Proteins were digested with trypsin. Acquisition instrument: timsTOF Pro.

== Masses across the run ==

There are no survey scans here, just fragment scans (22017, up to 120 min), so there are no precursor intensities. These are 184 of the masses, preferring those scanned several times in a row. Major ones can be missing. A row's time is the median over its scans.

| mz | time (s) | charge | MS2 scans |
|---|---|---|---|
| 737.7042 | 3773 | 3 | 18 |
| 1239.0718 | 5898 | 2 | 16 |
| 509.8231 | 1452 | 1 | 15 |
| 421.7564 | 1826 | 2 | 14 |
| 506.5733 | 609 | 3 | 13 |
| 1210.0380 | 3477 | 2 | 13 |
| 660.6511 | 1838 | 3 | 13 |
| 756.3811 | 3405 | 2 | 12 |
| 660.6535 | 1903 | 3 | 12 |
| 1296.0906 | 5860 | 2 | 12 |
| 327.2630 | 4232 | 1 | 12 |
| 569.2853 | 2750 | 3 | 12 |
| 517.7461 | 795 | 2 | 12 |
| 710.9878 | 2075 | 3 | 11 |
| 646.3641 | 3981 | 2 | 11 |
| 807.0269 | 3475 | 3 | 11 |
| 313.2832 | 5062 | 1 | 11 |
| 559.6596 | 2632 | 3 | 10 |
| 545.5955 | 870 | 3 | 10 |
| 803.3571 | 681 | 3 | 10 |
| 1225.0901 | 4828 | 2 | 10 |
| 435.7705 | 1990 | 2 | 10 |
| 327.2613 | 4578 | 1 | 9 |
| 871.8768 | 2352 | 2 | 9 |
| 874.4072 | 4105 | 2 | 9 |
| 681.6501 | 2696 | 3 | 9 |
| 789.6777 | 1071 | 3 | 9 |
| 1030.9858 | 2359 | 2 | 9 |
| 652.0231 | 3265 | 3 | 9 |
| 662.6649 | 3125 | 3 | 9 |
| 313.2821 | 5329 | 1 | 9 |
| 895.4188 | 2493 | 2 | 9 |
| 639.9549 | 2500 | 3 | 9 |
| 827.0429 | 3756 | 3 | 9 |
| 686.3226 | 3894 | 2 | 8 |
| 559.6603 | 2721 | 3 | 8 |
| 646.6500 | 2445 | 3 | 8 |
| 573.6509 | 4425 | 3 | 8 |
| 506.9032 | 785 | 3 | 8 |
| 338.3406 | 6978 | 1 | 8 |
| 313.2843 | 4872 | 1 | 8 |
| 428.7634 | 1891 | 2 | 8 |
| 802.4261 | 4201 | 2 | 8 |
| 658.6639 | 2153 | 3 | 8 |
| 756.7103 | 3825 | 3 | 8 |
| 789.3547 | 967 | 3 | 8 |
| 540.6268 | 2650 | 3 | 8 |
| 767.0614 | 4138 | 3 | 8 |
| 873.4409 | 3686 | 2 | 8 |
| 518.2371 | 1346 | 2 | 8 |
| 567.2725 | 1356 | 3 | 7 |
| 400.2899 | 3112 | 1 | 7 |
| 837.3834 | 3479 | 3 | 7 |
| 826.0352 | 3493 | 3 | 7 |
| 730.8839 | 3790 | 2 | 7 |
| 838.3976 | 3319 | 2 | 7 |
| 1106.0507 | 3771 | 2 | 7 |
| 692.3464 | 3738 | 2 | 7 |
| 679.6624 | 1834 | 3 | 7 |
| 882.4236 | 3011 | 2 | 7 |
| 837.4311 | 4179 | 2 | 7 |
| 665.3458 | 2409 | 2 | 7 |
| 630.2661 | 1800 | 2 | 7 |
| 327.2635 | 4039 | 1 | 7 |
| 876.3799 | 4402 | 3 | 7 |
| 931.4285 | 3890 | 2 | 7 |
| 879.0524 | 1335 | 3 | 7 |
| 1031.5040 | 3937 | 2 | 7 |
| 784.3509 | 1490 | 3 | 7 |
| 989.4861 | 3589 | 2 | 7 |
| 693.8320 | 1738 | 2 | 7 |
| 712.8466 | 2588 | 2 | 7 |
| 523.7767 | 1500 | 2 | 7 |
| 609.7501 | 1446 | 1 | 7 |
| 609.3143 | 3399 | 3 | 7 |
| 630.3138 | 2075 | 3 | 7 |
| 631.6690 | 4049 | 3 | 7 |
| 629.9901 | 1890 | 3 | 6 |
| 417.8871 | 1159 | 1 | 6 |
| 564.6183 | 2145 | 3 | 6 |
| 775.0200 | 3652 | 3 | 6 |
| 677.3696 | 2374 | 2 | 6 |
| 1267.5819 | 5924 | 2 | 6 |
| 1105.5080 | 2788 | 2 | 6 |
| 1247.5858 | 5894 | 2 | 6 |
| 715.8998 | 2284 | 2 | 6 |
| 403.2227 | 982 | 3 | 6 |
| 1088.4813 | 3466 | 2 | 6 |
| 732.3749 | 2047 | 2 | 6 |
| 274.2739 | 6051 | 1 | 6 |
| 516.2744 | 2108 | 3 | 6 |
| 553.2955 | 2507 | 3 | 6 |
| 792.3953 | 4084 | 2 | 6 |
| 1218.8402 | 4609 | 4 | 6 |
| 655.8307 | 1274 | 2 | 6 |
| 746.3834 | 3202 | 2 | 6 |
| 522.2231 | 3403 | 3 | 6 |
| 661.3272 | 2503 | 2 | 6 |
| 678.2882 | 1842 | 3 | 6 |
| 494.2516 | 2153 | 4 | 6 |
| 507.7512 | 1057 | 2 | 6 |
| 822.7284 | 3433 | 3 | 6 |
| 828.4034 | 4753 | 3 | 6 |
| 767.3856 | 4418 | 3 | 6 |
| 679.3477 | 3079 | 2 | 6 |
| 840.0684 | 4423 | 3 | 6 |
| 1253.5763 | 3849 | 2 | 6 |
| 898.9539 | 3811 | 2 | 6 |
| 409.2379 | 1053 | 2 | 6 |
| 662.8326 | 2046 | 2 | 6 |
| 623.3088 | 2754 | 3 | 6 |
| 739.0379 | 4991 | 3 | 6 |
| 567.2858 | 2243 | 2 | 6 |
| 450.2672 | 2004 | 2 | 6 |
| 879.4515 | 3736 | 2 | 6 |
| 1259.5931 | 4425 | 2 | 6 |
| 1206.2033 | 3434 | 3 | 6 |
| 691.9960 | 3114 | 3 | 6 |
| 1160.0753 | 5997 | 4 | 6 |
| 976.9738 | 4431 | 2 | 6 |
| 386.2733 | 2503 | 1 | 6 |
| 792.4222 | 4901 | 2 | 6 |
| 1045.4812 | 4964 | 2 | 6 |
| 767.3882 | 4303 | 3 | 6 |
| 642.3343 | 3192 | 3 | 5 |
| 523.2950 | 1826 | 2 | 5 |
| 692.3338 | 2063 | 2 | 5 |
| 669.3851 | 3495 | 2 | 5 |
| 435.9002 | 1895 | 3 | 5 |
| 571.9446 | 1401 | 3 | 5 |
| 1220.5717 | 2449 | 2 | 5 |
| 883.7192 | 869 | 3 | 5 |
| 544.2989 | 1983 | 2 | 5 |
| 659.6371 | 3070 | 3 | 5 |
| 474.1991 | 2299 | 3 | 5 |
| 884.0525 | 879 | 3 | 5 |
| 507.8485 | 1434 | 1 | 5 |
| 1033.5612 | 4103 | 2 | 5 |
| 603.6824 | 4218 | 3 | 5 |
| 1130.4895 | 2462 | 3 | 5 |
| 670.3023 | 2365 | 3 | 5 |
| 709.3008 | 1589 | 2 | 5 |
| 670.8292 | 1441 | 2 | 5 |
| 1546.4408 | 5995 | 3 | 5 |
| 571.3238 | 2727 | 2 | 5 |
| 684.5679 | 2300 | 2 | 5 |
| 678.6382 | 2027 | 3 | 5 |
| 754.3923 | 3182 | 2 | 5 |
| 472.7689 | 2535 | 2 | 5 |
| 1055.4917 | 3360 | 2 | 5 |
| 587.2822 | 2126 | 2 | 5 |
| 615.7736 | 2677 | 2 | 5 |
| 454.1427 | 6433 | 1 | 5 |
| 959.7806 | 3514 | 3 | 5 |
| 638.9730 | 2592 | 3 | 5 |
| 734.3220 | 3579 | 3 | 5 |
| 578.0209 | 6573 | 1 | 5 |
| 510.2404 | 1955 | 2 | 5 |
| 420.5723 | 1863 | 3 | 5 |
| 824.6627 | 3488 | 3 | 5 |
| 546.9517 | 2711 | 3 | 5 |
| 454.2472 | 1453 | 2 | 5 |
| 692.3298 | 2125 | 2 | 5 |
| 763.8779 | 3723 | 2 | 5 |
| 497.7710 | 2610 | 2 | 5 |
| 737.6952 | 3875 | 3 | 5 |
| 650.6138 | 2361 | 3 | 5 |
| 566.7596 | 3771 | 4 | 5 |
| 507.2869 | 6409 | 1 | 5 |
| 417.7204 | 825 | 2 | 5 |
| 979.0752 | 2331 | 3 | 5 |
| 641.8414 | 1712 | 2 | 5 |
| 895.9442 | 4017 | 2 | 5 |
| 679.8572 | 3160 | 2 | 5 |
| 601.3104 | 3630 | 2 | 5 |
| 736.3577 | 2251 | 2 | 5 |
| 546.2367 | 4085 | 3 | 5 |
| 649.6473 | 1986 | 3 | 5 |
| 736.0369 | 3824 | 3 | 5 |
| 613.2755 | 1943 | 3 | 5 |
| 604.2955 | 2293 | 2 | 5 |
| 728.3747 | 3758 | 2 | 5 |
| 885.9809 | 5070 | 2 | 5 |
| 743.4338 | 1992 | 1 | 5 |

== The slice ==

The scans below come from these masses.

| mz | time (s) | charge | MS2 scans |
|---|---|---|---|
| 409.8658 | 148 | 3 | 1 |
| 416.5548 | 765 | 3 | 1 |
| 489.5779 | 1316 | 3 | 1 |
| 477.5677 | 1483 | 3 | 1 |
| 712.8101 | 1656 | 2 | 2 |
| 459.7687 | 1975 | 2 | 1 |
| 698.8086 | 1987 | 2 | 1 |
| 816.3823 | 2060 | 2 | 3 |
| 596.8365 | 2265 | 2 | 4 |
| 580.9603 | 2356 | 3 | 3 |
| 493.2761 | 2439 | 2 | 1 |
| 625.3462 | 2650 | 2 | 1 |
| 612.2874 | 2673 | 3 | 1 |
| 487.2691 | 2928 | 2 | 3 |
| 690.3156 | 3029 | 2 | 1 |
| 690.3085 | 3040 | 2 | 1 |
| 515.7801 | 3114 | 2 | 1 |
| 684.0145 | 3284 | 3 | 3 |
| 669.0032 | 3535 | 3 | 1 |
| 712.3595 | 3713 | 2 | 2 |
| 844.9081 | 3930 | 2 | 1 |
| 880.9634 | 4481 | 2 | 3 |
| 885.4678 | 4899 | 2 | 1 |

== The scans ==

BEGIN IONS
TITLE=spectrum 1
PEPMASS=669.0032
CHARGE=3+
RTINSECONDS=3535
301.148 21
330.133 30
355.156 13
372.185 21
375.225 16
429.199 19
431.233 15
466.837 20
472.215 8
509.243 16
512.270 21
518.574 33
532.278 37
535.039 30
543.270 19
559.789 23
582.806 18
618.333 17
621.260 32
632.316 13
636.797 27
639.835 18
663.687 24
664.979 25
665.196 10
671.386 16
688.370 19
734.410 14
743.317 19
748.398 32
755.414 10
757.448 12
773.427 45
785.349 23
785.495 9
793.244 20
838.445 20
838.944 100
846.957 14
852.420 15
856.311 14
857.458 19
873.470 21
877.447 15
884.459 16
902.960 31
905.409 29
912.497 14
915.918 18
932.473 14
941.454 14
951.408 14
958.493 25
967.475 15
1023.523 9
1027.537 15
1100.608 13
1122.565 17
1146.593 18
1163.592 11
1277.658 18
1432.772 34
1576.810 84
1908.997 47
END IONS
Annotation:
y_6 734.410
y_10 1163.592
y_12^2+ 688.370
y_13 1432.772
y_15 1576.810
y_16^2+ 838.445
y_17^2+ 902.960
y_18^2+ 967.475
b_3 330.133
b_4 429.199
b_11 1027.537
y_10-NH3 1146.593
y_18-H2O^2+ 958.493
int. VGSG 301.148
Match: AEEVGSGVLGKEDILDVM[Oxidation]K
Conf.: strong

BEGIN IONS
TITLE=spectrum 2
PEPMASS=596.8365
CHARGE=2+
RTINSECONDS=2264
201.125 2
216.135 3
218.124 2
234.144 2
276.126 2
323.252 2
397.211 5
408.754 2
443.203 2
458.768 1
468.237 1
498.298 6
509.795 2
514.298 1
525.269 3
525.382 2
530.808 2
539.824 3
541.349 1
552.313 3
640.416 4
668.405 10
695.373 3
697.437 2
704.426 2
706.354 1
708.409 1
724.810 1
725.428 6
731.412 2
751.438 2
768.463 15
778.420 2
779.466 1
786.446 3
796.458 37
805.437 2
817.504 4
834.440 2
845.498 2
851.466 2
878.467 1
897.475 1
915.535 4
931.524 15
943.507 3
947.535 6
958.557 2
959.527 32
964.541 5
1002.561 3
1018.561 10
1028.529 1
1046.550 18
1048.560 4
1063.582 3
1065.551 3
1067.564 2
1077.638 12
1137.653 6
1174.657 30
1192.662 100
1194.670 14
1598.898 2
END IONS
Annotation:
y_2 234.144
y_3 397.211
y_4 468.237
y_5 525.269
y_7 695.373
y_8 851.466
y_9 964.541
y_10 1077.638
b_4 498.298
b_6 668.405
b_7 725.428
b_8 796.458
b_9 959.527
b_10 1046.550
y_2-H2O 216.135
y_8-NH3 834.440
y_9-NH3 947.535
y_10-NH3^2+ 530.808
b_5-NH3 552.313
b_7-NH3 708.409
a_2 201.125
a_7 697.437
a_10 1018.561
p 1192.662
Match: DIIRAVGAYSK
Conf.: very strong

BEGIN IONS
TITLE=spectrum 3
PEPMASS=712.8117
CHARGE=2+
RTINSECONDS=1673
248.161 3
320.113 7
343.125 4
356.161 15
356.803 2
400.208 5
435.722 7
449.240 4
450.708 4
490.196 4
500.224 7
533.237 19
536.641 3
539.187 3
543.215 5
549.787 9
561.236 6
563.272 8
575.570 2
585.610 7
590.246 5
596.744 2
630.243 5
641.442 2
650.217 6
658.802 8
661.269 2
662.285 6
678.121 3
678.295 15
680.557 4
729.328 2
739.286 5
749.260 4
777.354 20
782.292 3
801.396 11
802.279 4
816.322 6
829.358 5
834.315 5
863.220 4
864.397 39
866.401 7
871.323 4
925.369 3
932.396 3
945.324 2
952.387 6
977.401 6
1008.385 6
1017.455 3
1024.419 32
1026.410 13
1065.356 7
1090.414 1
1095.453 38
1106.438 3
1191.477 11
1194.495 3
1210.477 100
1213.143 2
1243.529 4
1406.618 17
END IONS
Annotation:
y_2 248.161
y_5 563.272
y_6 678.295
y_7 777.354
y_8 864.397
y_9 1024.419
y_10 1095.453
y_11 1210.477
y_12^2+ 662.285
b_5 561.236
b_9 977.401
b_10 1106.438
y_6-NH3 661.269
y_11-H2O^2+ 596.744
b_5-H2O 543.215
b_6-H2O 630.243
b_7-H2O 729.328
a_5 533.237
Match: TLDAC[Carbamidomethyl]SVDDEATK
Conf.: very strong

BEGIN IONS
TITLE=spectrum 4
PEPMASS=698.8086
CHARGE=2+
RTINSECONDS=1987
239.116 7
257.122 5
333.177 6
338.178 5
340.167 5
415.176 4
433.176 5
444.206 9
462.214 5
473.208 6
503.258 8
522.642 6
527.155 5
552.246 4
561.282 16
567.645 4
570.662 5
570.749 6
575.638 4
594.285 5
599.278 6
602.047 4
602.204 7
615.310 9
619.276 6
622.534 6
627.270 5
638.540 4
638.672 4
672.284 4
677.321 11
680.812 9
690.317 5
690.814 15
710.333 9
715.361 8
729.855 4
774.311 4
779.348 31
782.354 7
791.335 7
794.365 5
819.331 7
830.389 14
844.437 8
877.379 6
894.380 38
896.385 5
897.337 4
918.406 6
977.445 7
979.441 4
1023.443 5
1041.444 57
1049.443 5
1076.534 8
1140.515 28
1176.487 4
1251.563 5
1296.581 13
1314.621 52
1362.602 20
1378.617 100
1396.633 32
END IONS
Annotation:
y_3 333.177
y_4 462.214
y_5 561.282
y_7 779.348
y_8 894.380
y_9 1041.444
y_10 1140.515
b_2 257.122
b_4 503.258
y_4-H2O 444.206
y_9-CH4SO 977.445
y_9-H2O 1023.443
b_3-H2O 338.178
b_6-NH3 672.284
b_7-NH3 819.331
b_10-NH3 1176.487
p 1396.633
int. VEEG 415.176
Match: QQVFDAM[Oxidation]VEEGK
Conf.: strong

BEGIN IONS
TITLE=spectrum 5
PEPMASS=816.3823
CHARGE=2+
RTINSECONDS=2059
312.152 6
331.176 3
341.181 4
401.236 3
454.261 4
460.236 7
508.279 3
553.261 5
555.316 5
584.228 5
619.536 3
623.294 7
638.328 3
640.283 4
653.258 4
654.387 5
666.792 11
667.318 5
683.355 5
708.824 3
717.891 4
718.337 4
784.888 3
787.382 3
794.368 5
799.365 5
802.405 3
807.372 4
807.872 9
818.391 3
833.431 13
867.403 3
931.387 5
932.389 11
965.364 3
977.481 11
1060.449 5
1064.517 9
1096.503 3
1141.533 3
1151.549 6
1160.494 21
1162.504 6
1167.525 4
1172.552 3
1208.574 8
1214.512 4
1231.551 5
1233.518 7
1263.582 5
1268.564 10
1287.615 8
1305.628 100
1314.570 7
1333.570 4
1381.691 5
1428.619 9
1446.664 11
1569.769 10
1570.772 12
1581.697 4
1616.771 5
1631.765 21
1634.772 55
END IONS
Annotation:
y_4 508.279
y_7 931.387
y_9 1160.494
y_11^2+ 666.792
b_4 401.236
y_9-CH4SO 1096.503
y_10-CH4SO 1167.525
y_10-NH3 1214.512
y_11-H2O 1314.570
y_12-NH3 1428.619
b_5-H2O 454.261
b_6-H2O 555.316
p-H2O^2+ 807.372
p-NH3^2+ 807.872
p 1631.765
Match: SVITATQM[Dioxidation]METM[Oxidation]IK
Conf.: very weak
Next best: SVITATQMM[Dioxidation]ETM[Oxidation]IK - very weak

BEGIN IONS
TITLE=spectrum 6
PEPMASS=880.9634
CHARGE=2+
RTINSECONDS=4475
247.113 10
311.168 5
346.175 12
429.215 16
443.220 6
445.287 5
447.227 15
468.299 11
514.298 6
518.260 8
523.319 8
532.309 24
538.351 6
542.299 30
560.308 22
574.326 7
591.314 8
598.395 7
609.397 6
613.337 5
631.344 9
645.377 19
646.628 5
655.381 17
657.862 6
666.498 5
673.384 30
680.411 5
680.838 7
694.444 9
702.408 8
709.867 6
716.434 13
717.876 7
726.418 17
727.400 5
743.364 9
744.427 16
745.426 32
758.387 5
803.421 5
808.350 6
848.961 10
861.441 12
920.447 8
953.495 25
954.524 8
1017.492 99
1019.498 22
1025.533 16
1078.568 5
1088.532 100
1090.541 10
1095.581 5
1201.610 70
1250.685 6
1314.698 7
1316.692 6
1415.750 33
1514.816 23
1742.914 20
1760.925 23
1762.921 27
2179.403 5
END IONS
Annotation:
y_8 920.447
y_9 1017.492
y_10 1088.532
y_11 1201.610
y_12 1314.698
y_12^2+ 657.862
y_13 1415.750
y_14 1514.816
b_2 247.113
b_3 346.175
b_4 447.227
b_5 560.308
b_6 673.384
b_7 744.427
y_7-CH4SO 743.364
y_9-CH4SO 953.495
b_4-H2O 429.215
b_5-H2O 542.299
b_6-CH4SO 609.397
b_6-H2O 655.381
b_7-H2O 726.418
a_5 532.309
a_7 716.434
p-CH4SO^2+ 848.961
p 1760.925
Match: M[Oxidation]VVTLIAPIAM[Oxidation]DEGLR
Conf.: strong

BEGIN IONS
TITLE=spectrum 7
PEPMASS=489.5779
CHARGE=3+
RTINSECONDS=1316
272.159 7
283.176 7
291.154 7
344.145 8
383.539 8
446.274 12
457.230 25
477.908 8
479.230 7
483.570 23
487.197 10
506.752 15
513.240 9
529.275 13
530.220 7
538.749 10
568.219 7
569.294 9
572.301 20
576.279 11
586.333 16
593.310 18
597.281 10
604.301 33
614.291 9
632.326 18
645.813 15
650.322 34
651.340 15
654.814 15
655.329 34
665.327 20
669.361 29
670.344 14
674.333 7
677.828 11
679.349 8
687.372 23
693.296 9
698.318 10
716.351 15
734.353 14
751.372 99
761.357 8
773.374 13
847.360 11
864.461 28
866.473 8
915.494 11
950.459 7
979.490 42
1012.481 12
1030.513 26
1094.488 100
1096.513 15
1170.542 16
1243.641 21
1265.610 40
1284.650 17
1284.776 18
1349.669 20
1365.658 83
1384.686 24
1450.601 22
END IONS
Annotation:
y_4 446.274
y_5 593.310
y_6 650.322
y_7 751.372
y_8 864.461
y_9 979.490
y_11^2+ 604.301
y_12^2+ 654.814
y_13 1365.658
b_7 716.351
y_5-NH3 576.279
y_6-CH4SO 586.333
y_7-NH3 734.353
y_9-CH4SO 915.494
y_10-CH4SO 1030.513
y_10-H2O^2+ 538.749
y_11-CH4SO^2+ 572.301
y_12-H2O^2+ 645.813
y_13-H2O^2+ 674.333
p-H2O^3+ 483.570
int. GTI 272.159
int. IDD 344.145
int. IDDL 457.230
Match: TGTIDDLTGM[Oxidation]KGNK
Conf.: very strong

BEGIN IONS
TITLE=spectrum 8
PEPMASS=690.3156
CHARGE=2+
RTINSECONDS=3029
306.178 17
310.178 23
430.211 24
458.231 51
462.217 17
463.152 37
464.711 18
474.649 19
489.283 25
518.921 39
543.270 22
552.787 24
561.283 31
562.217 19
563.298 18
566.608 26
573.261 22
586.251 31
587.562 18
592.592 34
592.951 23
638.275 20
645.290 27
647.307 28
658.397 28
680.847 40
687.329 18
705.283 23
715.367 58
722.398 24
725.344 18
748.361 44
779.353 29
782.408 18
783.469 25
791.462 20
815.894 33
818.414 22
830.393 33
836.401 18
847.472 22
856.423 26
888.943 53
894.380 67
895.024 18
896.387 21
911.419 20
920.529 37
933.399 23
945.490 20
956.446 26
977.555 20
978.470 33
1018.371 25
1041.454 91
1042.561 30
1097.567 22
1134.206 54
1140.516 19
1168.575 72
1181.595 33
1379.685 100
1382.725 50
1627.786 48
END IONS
Against scan 4, the neutral mass is about 16.99 Da lighter. The peaks in common include that scan's y_4, y_5, y_7, y_8, y_9 and y_10.
Annotation:
y_4 462.217
y_5 561.283
y_7 779.353
y_8 894.380
y_9 1041.454
y_10 1140.516
y_5-H2O 543.270
Match: [Gln->pyro-Glu]-QQVFDAM[Oxidation]VEEGK
Conf.: strong

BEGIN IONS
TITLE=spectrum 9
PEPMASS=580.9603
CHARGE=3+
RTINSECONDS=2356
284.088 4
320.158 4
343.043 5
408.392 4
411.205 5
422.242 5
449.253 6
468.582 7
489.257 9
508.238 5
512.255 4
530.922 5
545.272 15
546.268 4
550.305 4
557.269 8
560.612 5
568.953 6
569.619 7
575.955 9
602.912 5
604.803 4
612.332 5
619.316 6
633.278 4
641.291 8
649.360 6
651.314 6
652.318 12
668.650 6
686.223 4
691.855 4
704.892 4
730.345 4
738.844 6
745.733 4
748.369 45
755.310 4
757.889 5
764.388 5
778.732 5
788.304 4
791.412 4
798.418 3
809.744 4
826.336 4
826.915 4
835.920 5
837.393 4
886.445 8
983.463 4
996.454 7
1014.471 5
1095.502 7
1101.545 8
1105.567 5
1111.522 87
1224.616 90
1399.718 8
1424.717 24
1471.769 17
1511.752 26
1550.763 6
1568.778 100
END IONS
Annotation:
y_6 651.314
y_7 748.369
y_9 1014.471
y_10 1111.522
y_11 1224.616
y_13 1424.717
y_14 1511.752
y_15 1568.778
y_9-H2O 996.454
y_15-H2O 1550.763
b_7-H2O 612.332
Match: ATGSSILPEHPGFQSGR
Conf.: very strong

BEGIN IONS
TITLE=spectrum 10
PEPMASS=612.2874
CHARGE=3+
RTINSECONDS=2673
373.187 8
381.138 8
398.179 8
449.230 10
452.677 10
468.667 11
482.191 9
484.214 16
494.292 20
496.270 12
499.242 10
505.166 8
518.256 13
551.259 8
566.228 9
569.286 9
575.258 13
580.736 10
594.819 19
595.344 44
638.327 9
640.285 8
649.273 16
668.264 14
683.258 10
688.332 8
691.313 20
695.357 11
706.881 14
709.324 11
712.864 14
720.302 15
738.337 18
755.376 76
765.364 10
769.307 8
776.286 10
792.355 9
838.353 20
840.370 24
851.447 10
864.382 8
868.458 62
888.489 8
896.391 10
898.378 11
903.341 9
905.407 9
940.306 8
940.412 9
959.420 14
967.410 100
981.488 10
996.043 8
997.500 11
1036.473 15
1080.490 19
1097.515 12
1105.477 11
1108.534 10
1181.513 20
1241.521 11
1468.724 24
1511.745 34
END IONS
Annotation:
y_4 494.292
y_5 595.344
y_6 755.376
y_7 868.458
y_8 997.500
b_5 551.259
b_7 709.324
b_9 967.410
b_9^2+ 484.214
b_10 1080.490
y_6-NH3 738.337
y_9-H2O 1108.534
b_7-H2O 691.313
Match: AVNHETGEELC[Carbamidomethyl]TFSLK
Conf.: strong

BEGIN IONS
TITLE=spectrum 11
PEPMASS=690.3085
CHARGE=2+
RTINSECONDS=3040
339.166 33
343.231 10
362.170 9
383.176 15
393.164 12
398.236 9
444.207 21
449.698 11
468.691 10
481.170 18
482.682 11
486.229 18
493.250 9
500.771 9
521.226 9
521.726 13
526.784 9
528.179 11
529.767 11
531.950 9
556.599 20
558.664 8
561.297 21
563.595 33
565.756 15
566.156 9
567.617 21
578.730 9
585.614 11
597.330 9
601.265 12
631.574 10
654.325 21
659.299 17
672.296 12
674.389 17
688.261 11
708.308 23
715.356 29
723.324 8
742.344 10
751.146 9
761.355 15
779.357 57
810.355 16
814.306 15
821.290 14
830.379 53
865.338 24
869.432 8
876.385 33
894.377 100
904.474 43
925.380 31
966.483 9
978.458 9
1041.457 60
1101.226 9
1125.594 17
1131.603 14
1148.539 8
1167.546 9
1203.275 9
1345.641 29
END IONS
Same precursor as scan 8 and at about the same time. The peaks in common include scan 8's y_5, y_7, y_8 and y_9.
Annotation:
y_5 561.297
y_7 779.357
y_8 894.377
y_9 1041.457
y_9^2+ 521.226
b_3 339.166
b_4 486.229
b_5 601.265
b_6 672.296
y_4-H2O 444.207
y_7-CH4SO 715.356
y_7-H2O 761.355
y_8-H2O 876.385
int. VFD 362.170
int. FDAM[Oxidation] 481.170
Match: [Gln->pyro-Glu]-QQVFDAM[Oxidation]VEEGK
Conf.: strong

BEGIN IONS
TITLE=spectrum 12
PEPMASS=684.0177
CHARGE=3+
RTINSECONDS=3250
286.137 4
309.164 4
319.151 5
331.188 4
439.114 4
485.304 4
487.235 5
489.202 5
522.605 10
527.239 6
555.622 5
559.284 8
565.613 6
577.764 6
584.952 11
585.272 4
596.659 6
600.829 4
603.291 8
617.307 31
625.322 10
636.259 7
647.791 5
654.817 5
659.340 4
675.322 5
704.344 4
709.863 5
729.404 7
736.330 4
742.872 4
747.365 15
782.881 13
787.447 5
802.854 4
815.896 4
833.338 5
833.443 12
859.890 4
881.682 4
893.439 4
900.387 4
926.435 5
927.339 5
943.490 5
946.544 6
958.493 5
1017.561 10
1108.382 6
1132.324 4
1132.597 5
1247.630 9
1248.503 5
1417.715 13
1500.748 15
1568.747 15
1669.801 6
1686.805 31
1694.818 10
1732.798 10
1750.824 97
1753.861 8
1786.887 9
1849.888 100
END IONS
Annotation:
y_7 833.443
y_8 946.544
y_9 1017.561
y_10 1132.597
y_11 1247.630
y_13 1417.715
y_14^2+ 782.881
y_16 1750.824
y_17 1849.888
y_16-H2O 1732.798
int. VGE 286.137
Match: SIVGEM[Oxidation]GLDDALSSRDQIK
Conf.: strong

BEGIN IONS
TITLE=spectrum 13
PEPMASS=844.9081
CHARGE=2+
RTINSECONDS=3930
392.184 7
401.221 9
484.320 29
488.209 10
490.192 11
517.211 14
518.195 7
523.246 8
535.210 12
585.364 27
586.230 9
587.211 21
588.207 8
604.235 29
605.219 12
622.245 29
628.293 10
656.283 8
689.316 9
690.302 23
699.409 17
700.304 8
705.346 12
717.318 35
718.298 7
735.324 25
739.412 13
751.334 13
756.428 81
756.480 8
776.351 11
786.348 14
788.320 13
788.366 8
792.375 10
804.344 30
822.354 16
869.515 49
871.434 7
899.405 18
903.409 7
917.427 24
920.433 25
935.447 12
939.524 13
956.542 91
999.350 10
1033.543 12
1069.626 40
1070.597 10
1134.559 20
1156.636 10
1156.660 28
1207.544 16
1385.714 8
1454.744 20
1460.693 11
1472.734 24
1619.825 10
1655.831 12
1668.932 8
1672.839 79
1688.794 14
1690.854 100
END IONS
Annotation:
y_6 705.346
y_7 792.375
y_8 920.433
y_10 1134.559
y_12 1460.693
b_5 656.283
y_8-NH3 903.409
y_13-H2O^2+ 786.348
a_5 628.293
p 1688.794
Match: VEYYTIQSGDSLWK
Conf.: strong

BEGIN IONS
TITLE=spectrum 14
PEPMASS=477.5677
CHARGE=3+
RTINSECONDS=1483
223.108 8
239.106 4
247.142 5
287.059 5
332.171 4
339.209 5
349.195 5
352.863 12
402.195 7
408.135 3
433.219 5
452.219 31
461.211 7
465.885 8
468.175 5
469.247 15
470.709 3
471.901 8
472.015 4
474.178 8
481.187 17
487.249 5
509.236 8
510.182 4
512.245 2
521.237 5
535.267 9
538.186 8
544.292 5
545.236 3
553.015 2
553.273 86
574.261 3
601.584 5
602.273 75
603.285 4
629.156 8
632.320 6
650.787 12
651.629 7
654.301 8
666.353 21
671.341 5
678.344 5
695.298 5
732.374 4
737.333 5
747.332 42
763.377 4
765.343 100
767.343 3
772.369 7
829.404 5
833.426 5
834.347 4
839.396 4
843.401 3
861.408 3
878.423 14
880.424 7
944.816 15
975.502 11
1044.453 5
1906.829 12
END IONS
Annotation:
y_2 239.106
y_4 452.219
y_5 553.273
y_6 666.353
y_7 829.404
b_4 487.249
b_5 602.273
b_6 765.343
b_7 878.423
b_11^2+ 678.344
y_5-H2O 535.267
b_4-H2O 469.247
b_6-H2O 747.332
b_7-NH3 861.408
p-NH3^3+ 471.901
int. QTED 474.178
Match: KQTEDYITGRYG
Conf.: very strong

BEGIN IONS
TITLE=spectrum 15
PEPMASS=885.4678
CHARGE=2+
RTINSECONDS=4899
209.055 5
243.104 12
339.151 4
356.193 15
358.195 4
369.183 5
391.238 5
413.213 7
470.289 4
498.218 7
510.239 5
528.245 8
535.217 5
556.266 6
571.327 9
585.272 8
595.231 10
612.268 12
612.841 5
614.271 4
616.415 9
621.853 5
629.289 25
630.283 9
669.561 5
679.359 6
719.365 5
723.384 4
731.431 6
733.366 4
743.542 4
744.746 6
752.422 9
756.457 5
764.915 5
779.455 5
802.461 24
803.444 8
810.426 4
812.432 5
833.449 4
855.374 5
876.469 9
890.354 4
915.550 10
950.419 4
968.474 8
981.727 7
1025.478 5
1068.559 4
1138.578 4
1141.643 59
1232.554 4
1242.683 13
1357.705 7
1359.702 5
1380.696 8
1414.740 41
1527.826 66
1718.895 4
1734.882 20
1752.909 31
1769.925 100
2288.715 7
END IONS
Annotation:
y_6 616.415
y_7 731.431
y_8 802.461
y_9 915.550
y_11 1141.643
y_11^2+ 571.327
y_12 1242.683
y_12^2+ 621.853
y_13 1357.705
y_13^2+ 679.359
y_14 1414.740
y_15 1527.826
b_2 243.104
b_3 356.193
b_4 413.213
b_5 528.245
b_6 629.289
b_8 855.374
b_9 968.474
b_13 1380.696
y_12-H2O^2+ 612.841
b_5-H2O 510.239
b_6-NH3 612.268
p-H2O^2+ 876.469
p 1769.925
Match: NQLGDTPEIADLIGSVK
Conf.: very strong

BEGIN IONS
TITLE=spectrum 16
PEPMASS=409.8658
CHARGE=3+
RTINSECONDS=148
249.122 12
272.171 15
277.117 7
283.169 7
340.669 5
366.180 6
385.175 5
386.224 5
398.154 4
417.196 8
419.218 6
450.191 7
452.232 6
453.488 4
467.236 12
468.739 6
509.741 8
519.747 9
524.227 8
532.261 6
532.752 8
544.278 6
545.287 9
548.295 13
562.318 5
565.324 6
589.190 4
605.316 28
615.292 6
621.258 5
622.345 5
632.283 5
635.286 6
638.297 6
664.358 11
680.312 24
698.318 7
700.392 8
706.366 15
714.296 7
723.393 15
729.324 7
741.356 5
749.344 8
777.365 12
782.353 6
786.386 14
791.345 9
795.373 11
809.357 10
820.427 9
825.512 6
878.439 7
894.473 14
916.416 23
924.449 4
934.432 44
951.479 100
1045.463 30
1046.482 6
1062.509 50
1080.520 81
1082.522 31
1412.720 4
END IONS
Annotation:
y_2 272.171
y_4 565.324
y_4^2+ 283.169
y_5 622.345
y_6 723.393
y_7^2+ 419.218
y_8 894.473
y_9 951.479
y_10 1080.520
b_2 277.117
y_4-NH3 548.295
y_5-NH3 605.316
y_6-NH3 706.366
y_7-NH3 820.427
y_9-H2O^2+ 467.236
y_10-H2O 1062.509
y_10-NH3^2+ 532.261
a_2 249.122
int. TGHR 452.232
Match: FEGGNTGHRPR
Conf.: very strong

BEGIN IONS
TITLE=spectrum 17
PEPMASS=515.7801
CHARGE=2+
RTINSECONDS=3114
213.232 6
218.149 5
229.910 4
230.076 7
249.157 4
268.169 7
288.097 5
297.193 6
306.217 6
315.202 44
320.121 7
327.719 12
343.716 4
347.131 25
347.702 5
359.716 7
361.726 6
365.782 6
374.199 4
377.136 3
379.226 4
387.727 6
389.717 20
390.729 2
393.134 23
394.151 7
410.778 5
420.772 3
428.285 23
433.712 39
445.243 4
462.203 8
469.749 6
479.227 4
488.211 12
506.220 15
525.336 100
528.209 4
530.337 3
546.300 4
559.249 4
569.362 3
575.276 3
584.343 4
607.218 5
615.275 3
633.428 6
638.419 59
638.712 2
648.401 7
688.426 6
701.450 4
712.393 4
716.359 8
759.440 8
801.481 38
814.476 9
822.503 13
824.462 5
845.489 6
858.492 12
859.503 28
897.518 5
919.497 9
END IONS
Annotation:
y_2 218.149
y_3 315.202
y_4 428.285
y_5 525.336
y_6 638.419
y_7 801.481
y_8 858.492
b_2 230.076
b_3 393.134
b_4 506.220
b_6 716.359
b_4-H2O 488.211
Match: [Carbamidomethyl]-DGYIPLPAK
Conf.: moderate
Next best: D[Carbamidomethyl]GYIPLPAK - very weak

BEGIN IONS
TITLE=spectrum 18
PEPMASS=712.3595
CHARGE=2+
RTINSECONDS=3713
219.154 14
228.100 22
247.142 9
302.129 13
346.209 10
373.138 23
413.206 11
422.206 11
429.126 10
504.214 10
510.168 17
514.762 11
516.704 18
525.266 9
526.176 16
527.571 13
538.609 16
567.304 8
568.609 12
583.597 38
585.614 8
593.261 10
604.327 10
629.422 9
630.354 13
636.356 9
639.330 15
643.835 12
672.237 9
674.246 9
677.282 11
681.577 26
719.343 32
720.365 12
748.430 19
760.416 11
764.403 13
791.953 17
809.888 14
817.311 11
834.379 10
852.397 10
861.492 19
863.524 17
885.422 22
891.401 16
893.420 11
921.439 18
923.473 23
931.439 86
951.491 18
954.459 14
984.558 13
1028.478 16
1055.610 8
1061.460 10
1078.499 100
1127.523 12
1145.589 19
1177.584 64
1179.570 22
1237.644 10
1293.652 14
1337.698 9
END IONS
Annotation:
y_5 604.327
y_6 719.343
y_7 834.379
y_8 931.439
y_9 1078.499
y_10 1177.584
b_2 247.142
b_3 346.209
y_9-NH3 1061.460
Match: FVVFPDDSEQLK
Conf.: very strong

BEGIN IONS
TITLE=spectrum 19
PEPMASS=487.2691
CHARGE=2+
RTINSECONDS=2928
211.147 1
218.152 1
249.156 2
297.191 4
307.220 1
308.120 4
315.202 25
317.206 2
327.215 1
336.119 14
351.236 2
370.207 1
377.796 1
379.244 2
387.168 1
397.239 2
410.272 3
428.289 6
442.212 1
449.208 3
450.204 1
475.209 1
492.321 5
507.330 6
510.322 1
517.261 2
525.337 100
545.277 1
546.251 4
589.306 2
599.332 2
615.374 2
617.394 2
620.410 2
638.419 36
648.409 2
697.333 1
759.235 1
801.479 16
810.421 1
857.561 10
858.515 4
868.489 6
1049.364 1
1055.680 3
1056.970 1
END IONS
Annotation:
y_2 218.152
y_3 315.202
y_4 428.289
y_5 525.337
y_6 638.419
y_7 801.479
y_8 858.515
b_3 336.119
b_4 449.208
b_5 546.251
y_3-H2O 297.191
a_3 308.120
Match: DGYIPLPAK
Conf.: very strong

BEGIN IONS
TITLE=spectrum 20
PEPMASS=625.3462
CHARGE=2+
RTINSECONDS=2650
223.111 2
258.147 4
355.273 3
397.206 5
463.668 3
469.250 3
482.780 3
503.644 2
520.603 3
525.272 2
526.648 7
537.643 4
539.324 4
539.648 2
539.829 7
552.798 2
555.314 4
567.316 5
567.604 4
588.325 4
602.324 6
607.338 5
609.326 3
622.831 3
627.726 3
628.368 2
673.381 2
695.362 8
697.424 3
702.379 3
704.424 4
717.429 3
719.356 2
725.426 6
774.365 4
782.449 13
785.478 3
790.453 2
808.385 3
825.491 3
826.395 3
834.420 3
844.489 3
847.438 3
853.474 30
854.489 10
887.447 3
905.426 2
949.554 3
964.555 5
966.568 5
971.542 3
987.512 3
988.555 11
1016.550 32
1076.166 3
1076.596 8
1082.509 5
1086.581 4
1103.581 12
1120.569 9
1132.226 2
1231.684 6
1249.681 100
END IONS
Against scan 2, this peptide measures about 57.02 Da heavier. Recurring here: that scan's y_3, y_7 and y_9. Moved by the same mass: scan 2's b_6 to 725.426, b_7 to 782.449, b_9 to 1016.550, b_10 to 1103.581.
Annotation:
y_3 397.206
y_7 695.362
y_9 964.555
y_9^2+ 482.780
y_10^2+ 539.324
b_6 725.426
b_7 782.449
b_9 1016.550
b_10 1103.581
b_5-NH3 609.326
a_2 258.147
a_9 988.555
p 1249.681
Match: [Carbamidomethyl]-DIIRAVGAYSK
Conf.: moderate
Next best: D[Carbamidomethyl]IIRAVGAYSK - very weak

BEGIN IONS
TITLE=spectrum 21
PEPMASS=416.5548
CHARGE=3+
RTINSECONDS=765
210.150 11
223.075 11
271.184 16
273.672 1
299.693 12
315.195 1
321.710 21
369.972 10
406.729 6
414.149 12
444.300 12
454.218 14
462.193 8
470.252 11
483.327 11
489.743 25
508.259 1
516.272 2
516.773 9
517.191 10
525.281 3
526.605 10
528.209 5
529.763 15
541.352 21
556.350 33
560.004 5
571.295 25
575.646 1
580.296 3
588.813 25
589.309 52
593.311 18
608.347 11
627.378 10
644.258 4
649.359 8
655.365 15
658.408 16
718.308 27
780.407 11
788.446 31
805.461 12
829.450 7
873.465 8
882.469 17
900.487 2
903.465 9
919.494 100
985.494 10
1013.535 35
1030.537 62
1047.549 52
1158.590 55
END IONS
Annotation:
y_3 444.300
y_4 541.352
y_4^2+ 271.184
y_5^2+ 321.710
y_6 805.461
y_7 919.494
y_8 1047.549
y_9^2+ 588.813
y_6-NH3 788.446
y_8-NH3 1030.537
y_9-H2O 1158.590
y_9-NH3^2+ 580.296
Match: AEQNYTPIRR
Conf.: very strong

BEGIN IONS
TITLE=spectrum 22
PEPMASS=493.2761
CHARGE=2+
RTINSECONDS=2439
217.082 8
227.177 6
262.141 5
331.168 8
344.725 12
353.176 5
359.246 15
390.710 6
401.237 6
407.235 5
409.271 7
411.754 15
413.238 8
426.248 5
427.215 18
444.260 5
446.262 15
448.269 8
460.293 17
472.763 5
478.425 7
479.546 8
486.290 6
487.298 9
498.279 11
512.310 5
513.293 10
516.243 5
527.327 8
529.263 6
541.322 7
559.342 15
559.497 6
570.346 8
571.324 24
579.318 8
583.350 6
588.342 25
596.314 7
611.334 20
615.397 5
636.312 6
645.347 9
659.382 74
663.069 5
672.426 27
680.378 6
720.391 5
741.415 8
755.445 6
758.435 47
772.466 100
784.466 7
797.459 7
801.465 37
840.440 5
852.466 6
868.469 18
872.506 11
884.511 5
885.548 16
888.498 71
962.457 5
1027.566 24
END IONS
Annotation:
y_2 262.141
y_4 446.262
y_5 559.342
y_6 672.426
y_7 801.465
y_7^2+ 401.237
y_8 888.498
b_4 427.215
b_6 611.334
int. IALD 413.238
Match: PSELIALDK
Conf.: very strong

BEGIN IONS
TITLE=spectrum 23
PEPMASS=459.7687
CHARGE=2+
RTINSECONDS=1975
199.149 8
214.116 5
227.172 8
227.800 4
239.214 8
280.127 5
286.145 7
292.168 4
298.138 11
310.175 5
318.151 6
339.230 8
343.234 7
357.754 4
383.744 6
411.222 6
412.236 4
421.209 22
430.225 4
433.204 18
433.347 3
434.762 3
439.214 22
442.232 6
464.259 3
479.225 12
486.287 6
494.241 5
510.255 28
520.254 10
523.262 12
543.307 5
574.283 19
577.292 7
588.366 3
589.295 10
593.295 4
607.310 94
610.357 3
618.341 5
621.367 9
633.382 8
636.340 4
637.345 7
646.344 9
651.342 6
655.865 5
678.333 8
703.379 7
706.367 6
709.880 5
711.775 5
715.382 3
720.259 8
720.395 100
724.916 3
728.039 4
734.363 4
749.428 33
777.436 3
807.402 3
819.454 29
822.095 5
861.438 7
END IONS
Annotation:
y_2 310.175
y_3 439.214
y_4 510.255
y_5 607.310
y_6 720.395
y_7 819.454
y_3-H2O 421.209
y_5-H2O 589.295
y_6-NH3 703.379
int. PAE-H2O 280.127
int. PAE 298.138
int. IPAE 411.222
Match: VVIPAEYK
Conf.: very strong

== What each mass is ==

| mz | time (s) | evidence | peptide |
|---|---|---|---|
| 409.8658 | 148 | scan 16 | FEGGNTGHRPR |
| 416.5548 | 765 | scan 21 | AEQNYTPIRR |
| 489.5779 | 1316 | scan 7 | TGTIDDLTGM[Oxidation]KGNK |
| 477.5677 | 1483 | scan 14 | KQTEDYITGRYG |
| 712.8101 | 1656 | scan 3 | TLDAC[Carbamidomethyl]SVDDEATK |
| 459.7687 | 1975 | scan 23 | VVIPAEYK |
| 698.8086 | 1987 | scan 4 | QQVFDAM[Oxidation]VEEGK |
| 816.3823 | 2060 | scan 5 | SVITATQM[Dioxidation]METM[Oxidation]IK (only a guess) |
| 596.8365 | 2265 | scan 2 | DIIRAVGAYSK |
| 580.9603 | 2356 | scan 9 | ATGSSILPEHPGFQSGR |
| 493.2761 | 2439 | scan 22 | PSELIALDK |
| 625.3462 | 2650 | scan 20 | [Carbamidomethyl]-DIIRAVGAYSK (site uncertain) |
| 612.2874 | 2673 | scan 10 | AVNHETGEELC[Carbamidomethyl]TFSLK |
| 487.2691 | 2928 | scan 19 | DGYIPLPAK |
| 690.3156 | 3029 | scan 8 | [Gln->pyro-Glu]-QQVFDAM[Oxidation]VEEGK |
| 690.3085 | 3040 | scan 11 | [Gln->pyro-Glu]-QQVFDAM[Oxidation]VEEGK |
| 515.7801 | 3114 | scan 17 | [Carbamidomethyl]-DGYIPLPAK (site uncertain) |
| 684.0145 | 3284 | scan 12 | SIVGEM[Oxidation]GLDDALSSRDQIK |
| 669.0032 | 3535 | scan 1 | AEEVGSGVLGKEDILDVM[Oxidation]K |
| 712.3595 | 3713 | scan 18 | FVVFPDDSEQLK |
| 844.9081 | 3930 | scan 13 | VEYYTIQSGDSLWK |
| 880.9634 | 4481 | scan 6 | M[Oxidation]VVTLIAPIAM[Oxidation]DEGLR |
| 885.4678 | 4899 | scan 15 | NQLGDTPEIADLIGSVK |